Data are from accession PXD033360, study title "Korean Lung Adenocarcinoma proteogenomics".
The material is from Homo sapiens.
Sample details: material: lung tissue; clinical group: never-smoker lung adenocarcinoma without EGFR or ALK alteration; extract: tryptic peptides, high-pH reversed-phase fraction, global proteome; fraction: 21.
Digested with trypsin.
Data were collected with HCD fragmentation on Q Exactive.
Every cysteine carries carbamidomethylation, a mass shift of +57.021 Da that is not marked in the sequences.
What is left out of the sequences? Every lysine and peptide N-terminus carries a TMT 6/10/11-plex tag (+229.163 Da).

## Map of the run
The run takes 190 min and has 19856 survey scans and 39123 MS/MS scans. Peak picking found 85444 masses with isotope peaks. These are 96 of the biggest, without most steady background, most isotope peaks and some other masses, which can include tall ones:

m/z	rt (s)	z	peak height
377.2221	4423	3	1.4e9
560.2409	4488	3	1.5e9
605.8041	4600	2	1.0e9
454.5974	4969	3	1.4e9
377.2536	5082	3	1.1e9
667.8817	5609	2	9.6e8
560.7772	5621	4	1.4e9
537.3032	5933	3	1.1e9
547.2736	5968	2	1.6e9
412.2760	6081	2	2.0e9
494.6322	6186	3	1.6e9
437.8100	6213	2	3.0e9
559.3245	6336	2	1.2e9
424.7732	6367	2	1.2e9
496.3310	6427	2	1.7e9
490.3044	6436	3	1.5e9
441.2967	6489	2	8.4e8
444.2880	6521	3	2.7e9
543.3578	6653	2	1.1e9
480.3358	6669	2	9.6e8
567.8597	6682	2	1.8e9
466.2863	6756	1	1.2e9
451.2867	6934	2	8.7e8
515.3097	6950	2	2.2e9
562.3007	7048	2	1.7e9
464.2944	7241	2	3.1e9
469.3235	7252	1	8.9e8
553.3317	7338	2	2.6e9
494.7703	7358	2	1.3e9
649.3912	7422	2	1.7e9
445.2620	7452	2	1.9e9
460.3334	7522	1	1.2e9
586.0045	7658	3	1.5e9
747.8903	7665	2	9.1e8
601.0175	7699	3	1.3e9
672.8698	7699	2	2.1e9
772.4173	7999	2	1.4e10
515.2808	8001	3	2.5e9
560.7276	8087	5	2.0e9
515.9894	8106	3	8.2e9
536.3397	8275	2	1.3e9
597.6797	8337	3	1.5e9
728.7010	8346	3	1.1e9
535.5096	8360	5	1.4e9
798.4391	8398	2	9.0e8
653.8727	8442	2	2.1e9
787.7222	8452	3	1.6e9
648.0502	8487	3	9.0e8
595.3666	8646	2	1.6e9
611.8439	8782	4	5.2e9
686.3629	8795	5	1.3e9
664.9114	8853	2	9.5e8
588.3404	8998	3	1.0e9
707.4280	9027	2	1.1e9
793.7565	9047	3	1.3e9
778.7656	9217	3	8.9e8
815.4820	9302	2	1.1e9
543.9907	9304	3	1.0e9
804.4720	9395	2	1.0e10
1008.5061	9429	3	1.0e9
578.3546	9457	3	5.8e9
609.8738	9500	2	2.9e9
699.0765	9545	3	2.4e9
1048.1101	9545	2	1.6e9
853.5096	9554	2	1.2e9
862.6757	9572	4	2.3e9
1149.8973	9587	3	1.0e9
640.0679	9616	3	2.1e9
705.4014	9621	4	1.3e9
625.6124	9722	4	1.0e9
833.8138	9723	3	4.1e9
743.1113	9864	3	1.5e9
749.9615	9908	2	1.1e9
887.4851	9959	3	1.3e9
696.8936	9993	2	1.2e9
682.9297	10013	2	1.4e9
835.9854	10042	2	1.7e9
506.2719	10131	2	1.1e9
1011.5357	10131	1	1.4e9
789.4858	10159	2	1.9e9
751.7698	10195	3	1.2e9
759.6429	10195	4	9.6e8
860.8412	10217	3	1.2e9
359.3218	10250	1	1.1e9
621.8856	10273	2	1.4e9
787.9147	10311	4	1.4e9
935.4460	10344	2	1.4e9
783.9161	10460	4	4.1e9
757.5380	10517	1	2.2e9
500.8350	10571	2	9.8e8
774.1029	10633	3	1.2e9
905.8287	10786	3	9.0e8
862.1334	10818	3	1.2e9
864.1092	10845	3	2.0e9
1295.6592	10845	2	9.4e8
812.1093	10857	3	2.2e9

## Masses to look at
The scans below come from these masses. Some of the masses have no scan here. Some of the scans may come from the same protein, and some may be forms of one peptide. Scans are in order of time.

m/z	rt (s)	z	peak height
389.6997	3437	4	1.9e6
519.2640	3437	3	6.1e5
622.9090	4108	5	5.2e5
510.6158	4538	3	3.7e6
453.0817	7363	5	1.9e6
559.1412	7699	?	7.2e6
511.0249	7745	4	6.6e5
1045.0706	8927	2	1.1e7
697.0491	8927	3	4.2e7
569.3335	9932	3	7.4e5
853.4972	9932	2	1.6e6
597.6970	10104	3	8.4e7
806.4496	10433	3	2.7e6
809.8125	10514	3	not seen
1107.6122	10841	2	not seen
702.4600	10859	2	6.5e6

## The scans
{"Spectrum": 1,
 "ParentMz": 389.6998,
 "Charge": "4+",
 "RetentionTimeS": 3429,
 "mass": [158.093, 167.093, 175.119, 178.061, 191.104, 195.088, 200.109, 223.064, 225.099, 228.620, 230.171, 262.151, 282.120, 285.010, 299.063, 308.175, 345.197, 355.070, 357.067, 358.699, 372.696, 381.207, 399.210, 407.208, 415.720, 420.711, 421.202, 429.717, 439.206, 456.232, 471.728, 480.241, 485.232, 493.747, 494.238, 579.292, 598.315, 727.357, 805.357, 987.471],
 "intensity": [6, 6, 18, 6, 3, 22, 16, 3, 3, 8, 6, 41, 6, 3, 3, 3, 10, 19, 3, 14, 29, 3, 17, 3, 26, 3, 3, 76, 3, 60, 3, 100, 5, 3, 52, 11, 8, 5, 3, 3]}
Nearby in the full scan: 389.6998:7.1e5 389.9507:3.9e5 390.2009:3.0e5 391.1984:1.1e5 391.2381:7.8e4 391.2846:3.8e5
Peptide call: DRNENEIGHSR
Estimated probability: 0.99
Competing matches: none close
Protein: Sideroflexin-2 (SFXN2, Q96NB2)
Identified fragments: y1-NH3 = 158.093; int GH-CO = 167.093; y1 = 175.119; y3-H2O^2 = 191.104; int GH = 195.088; y3^2 = 200.109; int HS = 225.099; y4^2 = 228.620; tag ion = 230.171; y2 = 262.151; int GHS = 282.120; b3^2 = 308.175; b1 = 345.197; b4^2 = 372.696; y3 = 399.210; b5-H2O^2 = 420.711; b5-NH3^2 = 421.202; b5^2 = 429.717; y4-NH3 = 439.206; y4 = 456.232; b6-H2O^2 = 485.232; b6^2 = 494.238; b8^2 = 579.292; b3-NH3 = 598.315; b4-NH3 = 727.357; b6 = 987.471

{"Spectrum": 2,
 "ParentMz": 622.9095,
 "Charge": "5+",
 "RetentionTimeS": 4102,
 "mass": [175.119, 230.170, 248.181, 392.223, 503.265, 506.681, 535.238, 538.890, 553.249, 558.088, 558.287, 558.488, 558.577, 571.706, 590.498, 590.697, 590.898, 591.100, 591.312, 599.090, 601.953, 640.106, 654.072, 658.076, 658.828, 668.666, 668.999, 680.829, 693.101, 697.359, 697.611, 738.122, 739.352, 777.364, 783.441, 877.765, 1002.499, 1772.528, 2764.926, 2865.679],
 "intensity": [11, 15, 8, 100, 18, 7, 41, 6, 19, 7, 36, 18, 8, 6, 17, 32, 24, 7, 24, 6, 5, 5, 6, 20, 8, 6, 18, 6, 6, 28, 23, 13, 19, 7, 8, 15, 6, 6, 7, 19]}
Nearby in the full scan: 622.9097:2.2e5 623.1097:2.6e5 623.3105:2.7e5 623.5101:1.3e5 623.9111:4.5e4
Peptide call: unknown

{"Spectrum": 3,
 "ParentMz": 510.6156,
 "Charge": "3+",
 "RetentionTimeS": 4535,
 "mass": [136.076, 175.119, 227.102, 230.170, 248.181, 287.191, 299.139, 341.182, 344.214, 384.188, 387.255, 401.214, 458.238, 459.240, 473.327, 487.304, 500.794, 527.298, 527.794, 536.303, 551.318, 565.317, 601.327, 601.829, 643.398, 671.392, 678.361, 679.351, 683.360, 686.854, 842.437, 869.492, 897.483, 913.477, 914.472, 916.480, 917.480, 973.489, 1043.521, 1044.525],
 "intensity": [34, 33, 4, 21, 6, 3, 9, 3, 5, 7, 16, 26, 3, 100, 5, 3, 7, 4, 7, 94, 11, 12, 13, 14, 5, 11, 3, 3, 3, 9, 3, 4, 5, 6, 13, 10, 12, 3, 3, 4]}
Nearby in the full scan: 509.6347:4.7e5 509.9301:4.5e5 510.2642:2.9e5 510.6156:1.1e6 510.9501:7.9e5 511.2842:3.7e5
Peptide call: GGDPSKEPER
Estimated probability: 0.99
Competing matches: none close
Protein: NADH dehydrogenase [ubiquinone] 1 beta subcomplex subunit 8, mitochondrial (NDUFB8, O95169)
Identified fragments: y1 = 175.119; int EP = 227.102; tag ion = 230.170; b1 = 287.191; b2 = 344.214; y3-NH3 = 384.188; y3 = 401.214; b3 = 459.240; int KE = 487.304; b6^2 = 500.794; y7-H2O^2 = 527.298; y7-NH3^2 = 527.794; y7^2 = 536.303; b7^2 = 565.317; int PSKE = 671.392; b9^2 = 678.361; int PSKEPE = 897.483

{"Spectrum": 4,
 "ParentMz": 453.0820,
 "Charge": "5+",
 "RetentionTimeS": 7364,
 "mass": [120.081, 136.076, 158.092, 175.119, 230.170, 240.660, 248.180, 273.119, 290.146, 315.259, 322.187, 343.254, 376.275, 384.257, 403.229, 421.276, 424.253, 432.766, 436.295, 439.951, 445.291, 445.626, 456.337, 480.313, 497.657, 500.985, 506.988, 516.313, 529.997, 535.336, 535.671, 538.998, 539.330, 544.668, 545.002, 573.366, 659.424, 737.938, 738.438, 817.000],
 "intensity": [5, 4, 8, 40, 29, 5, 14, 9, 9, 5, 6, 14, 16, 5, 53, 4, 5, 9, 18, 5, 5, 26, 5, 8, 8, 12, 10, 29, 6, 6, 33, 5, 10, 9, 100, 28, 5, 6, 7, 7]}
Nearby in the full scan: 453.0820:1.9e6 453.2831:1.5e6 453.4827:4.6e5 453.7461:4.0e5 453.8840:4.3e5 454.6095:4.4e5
Peptide call: IIHRDIKPSNILLDR
Estimated probability: 0.99
Competing matches: none close
Protein: Dual specificity mitogen-activated protein kinase kinase 4 (MAP2K4, P45985)
Identified fragments: y1-NH3 = 158.092; y1 = 175.119; tag ion = 230.170; y2-NH3 = 273.119; y2 = 290.146; a1 = 315.259; b1 = 343.254; y3 = 403.229; b5-NH3^2 = 424.253; b5^2 = 432.766; b7^3 = 445.626; b2 = 456.337; b9^3 = 506.988; y4 = 516.313; b10^3 = 545.002; b7-NH3^2 = 659.424; b10^2 = 817.000

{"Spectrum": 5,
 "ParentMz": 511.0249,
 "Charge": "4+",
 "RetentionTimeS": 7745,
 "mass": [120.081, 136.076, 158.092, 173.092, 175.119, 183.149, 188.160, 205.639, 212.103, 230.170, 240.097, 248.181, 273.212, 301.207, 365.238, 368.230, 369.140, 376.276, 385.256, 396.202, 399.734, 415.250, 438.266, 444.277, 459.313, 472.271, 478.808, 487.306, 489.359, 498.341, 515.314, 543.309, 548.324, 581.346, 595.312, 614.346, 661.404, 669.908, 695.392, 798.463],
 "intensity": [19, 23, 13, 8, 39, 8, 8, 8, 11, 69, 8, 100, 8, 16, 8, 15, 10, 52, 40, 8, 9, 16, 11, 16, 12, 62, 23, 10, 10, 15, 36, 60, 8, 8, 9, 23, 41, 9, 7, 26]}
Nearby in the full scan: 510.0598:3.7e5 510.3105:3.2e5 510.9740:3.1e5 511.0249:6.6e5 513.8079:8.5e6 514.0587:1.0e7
Peptide call: AGGGAAEQEELHYIPIR as its M+1 isotope
Estimated probability: 0.99
Competing matches: none close
Protein: Serine/threonine-protein kinase Nek9 (NEK9, Q8TD19)
Identified fragments: imm. Y = 136.076; y1-NH3 = 158.092; y1 = 175.119; tag ion = 230.170; a1 = 273.212; b1 = 301.207; y3-NH3 = 368.230; y3 = 385.256; y6^2 = 399.734; b3 = 415.250; a4 = 444.277; b4 = 472.271; y4 = 498.341; a5 = 515.314; b5 = 543.309; b6 = 614.346; y5 = 661.404; y6 = 798.463

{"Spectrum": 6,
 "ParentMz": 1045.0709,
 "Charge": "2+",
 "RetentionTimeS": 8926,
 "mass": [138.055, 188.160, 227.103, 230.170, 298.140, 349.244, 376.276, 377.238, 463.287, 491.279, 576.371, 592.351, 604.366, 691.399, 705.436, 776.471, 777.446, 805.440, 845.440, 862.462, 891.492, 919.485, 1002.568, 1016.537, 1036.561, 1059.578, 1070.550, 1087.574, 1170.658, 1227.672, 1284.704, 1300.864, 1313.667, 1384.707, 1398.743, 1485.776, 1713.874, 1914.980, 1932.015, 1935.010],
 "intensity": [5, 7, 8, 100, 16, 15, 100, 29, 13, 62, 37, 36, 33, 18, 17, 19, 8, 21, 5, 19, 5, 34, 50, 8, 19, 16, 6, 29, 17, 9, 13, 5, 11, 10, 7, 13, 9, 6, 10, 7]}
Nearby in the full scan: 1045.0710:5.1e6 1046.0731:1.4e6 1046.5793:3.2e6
Peptide call: FNISNGGPAPEAITDK
Estimated probability: 0.99
Competing matches: none close
Protein: Phosphoglucomutase-1 (PGM1, P36871)
Identified fragments: int PE = 227.103; tag ion = 230.170; int APE = 298.140; a1 = 349.244; y1 = 376.276; b1 = 377.238; a2 = 463.287; b2 = 491.279; a3 = 576.371; y3 = 592.351; b3 = 604.366; b4 = 691.399; y4 = 705.436; y5 = 776.471; a5 = 777.446; b5 = 805.440; b6-NH3 = 845.440; b6 = 862.462; a7 = 891.492; b7 = 919.485; y7 = 1002.568; b8 = 1016.537; prec-NH3^2 = 1036.561; a9 = 1059.578; b9-NH3 = 1070.550; b9 = 1087.574; y9 = 1170.658; y10 = 1227.672; y11 = 1284.704; b11 = 1313.667; b12 = 1384.707; y12 = 1398.743; y13 = 1485.776; b15 = 1713.874

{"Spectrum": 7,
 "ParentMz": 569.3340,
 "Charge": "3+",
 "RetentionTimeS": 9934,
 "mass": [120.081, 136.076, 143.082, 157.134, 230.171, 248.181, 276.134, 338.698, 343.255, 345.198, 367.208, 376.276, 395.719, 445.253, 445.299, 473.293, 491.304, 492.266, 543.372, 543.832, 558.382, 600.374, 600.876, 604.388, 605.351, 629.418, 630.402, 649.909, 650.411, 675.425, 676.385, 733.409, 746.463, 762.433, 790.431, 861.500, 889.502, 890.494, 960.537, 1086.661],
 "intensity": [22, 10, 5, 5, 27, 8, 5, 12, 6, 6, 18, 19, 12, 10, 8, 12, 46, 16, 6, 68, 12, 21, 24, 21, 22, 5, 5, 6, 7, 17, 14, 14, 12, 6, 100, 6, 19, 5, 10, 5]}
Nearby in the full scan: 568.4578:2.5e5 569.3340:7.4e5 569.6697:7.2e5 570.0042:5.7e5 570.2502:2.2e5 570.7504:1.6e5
Peptide call: DFLAGGVAAAIS[+27.9949]K
Estimated probability: 0.90
Competing matches: none close
Protein: ADP/ATP translocase 2 (SLC25A5, P05141)
Identified fragments: imm. F = 120.081; int AA = 143.082; tag ion = 230.171; b1 = 345.198; y1 = 376.276; y2-H2O = 473.293; y2 = 491.304; b2 = 492.266; y3 = 604.388; b3 = 605.351; y4 = 675.425; b4 = 676.385; b5 = 733.409; y5 = 746.463; a6 = 762.433; b6 = 790.431; a7 = 861.500; b7 = 889.502; b8 = 960.537

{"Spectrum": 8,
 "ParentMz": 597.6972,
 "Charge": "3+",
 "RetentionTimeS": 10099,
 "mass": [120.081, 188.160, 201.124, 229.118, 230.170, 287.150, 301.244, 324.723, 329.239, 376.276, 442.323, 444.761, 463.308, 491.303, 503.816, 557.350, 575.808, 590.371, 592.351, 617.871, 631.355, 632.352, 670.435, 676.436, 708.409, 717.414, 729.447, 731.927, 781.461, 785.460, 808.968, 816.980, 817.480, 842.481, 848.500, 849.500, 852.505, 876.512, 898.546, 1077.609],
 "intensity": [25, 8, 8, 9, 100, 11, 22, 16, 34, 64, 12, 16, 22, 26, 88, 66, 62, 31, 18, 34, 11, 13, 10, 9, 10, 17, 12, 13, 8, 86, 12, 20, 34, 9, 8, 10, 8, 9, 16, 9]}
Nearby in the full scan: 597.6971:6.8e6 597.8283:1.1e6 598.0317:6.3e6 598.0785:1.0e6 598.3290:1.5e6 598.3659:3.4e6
Peptide call: VLDLDLFRVDK
Estimated probability: 0.99
Competing matches: none close
Protein: Serine--tRNA ligase, cytoplasmic (SARS1, P49591)
Identified fragments: imm. F = 120.081; int LD-CO = 201.124; int LD = 229.118; tag ion = 230.170; a1 = 301.244; b1 = 329.239; y1 = 376.276; b2 = 442.323; y2 = 491.303; y6^2 = 503.816; b3 = 557.350; y3 = 590.371; b8-H2O^2 = 592.351; y8^2 = 617.871; b4 = 670.435; b10^2 = 708.409; y4-NH3 = 729.447; y10^2 = 731.927; b5 = 785.460; y5-NH3 = 876.512; b6 = 898.546

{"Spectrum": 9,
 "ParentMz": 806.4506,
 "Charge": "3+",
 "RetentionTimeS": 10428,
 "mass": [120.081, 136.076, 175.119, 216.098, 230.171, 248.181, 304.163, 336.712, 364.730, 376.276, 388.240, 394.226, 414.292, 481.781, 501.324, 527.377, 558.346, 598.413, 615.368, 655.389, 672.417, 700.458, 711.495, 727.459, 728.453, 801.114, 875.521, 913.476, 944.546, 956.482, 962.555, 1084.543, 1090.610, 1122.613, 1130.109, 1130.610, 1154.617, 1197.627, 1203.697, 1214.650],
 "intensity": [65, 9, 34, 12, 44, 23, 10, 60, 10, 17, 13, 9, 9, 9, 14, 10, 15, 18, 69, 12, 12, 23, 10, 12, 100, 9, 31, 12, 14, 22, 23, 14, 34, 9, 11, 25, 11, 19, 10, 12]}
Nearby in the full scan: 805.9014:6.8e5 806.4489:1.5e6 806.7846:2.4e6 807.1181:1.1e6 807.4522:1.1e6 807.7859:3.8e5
Peptide call: GTLGGLFSQILQGEDIVRER
Estimated probability: 0.99
Competing matches: none close
Protein: Apoptosis inhibitor 5 (API5, Q9BZZ5)
Identified fragments: imm. F = 120.081; y1 = 175.119; int SQ = 216.098; tag ion = 230.171; y2 = 304.163; y5^2 = 336.712; b2 = 388.240; y6^2 = 394.226; b3 = 501.324; b4 = 558.346; b5 = 615.368; y5-NH3 = 655.389; y5 = 672.417; a6 = 700.458; b6 = 728.453; b7 = 875.521; b8-H2O = 944.546; y8-NH3 = 956.482; b8 = 962.555; y9-NH3 = 1084.543; b9 = 1090.610; y10-NH3 = 1197.627; b10 = 1203.697; y10 = 1214.650

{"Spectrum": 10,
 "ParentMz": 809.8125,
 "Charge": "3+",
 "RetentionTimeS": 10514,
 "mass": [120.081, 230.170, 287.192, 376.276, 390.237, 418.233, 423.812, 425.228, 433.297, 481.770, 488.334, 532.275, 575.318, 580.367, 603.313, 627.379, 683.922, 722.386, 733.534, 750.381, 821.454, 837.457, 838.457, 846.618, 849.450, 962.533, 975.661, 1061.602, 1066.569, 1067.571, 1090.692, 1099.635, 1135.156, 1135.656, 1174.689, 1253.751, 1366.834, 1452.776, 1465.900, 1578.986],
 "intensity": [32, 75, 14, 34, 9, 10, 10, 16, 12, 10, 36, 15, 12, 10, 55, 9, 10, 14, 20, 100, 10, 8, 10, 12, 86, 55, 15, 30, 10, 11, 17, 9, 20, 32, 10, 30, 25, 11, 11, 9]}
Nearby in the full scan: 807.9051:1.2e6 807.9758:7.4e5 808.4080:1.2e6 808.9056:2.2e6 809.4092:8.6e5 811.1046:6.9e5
Peptide call: GMGGAFVLVLYDEIKK
Estimated probability: 0.50
Competing matches: GMGGAFVLVLYDELKK, probability 0.50
Protein: ADP/ATP translocase 2 (SLC25A5, P05141) (or a close relative)
Identified fragments (first sequence): imm. F = 120.081; tag ion = 230.170; b1 = 287.192; y1 = 376.276; a2 = 390.237; b2 = 418.233; y3^2 = 423.812; y4^2 = 488.334; b4 = 532.275; a5 = 575.318; b5 = 603.313; y6^2 = 627.379; y7^2 = 683.922; a6 = 722.386; y2 = 733.534; b6 = 750.381; a7 = 821.454; y3 = 846.618; b7 = 849.450; b8 = 962.533; y4 = 975.661; b9 = 1061.602; y5 = 1090.692; b10 = 1174.689; y6 = 1253.751; y7 = 1366.834; b12 = 1452.776; y8 = 1465.900; y9 = 1578.986

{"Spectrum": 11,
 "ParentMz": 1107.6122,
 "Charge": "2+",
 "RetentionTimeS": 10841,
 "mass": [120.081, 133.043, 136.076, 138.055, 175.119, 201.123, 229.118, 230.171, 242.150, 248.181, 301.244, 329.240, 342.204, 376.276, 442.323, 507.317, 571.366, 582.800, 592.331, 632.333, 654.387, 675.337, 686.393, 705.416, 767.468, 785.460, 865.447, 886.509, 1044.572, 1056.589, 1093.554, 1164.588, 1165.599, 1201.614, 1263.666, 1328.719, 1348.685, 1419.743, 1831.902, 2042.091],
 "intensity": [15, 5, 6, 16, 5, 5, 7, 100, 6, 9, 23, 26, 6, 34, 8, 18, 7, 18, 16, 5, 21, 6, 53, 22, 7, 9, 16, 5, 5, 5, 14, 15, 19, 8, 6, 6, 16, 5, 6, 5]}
Peptide call: VLEDVTGEEFVLFMK
Estimated probability: 0.99
Competing matches: none close
Protein: Apoptosis inhibitor 5 (API5, Q9BZZ5)
Identified fragments: imm. F = 120.081; int VT = 201.123; tag ion = 230.171; a1 = 301.244; b1 = 329.240; y1 = 376.276; b2 = 442.323; y2 = 507.317; b3 = 571.366; y3 = 654.387; b4 = 686.393; y4 = 767.468; b5 = 785.460; b6 = 886.509; b9 = 1201.614; y9 = 1328.719; b10 = 1348.685

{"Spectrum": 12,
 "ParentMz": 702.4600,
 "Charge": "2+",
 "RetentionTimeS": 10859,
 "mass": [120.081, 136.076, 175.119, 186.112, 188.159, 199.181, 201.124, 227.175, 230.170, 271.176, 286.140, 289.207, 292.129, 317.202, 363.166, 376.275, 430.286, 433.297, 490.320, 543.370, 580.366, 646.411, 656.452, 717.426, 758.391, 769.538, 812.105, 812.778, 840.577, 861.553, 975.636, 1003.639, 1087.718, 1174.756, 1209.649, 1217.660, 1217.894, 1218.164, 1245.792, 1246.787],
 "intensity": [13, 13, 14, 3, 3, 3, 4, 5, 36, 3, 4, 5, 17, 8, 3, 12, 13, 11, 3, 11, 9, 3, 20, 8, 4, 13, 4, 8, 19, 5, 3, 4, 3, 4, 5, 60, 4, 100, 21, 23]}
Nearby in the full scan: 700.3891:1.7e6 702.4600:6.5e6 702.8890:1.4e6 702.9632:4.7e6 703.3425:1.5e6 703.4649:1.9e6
Peptide call: SLLLLAYLIR
Estimated probability: 0.99
Competing matches: none close
Protein: Clathrin interactor 1 (CLINT1, Q14677)
Identified fragments: imm. Y = 136.076; y1 = 175.119; tag ion = 230.170; y2-NH3 = 271.176; a1 = 289.207; b1 = 317.202; b2 = 430.286; b3 = 543.370; b4 = 656.452; b5 = 769.538; b6 = 840.577; y7 = 861.553; b7 = 1003.639; y9 = 1087.718

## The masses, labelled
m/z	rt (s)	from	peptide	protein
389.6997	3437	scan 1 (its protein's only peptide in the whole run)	DRNENEIGHSR	SFXN2 (rests on one peptide)
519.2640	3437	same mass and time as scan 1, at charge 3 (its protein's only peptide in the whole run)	DRNENEIGHSR	SFXN2 (rests on one peptide)
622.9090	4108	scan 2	unknown	-
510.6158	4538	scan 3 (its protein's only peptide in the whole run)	GGDPSKEPER	NDUFB8 (rests on one peptide)
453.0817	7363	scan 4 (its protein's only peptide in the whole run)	IIHRDIKPSNILLDR	MAP2K4 (rests on one peptide)
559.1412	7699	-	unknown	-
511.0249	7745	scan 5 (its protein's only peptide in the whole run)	AGGGAAEQEELHYIPIR as its M+1 isotope	NEK9 (rests on one peptide)
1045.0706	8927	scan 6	FNISNGGPAPEAITDK	PGM1
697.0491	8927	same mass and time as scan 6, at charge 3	FNISNGGPAPEAITDK	PGM1
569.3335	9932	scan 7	DFLAGGVAAAIS[+27.9949]K	SLC25A5
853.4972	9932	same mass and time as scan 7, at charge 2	DFLAGGVAAAIS[+27.9949]K	SLC25A5
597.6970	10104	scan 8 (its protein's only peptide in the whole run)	VLDLDLFRVDK	SARS1 (rests on one peptide)
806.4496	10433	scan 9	GTLGGLFSQILQGEDIVRER	API5
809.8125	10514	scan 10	GMGGAFVLVLYDEIKK (I or L uncertain)	SLC25A5 (or a close relative)
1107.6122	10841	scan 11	VLEDVTGEEFVLFMK	API5
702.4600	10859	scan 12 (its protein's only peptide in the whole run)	SLLLLAYLIR	CLINT1 (rests on one peptide)

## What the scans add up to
- Scans 7 and 10: 2 peptides of ADP/ATP translocase 2 (SLC25A5, P05141). These scans cover residues 11-23 and 281-296 of its 298 residues. 1 of the peptides could also come from a close relative.
- Scans 9 and 11: 2 peptides of Apoptosis inhibitor 5 (API5, Q9BZZ5). These scans cover residues 131-150 and 182-196 of its 524 residues.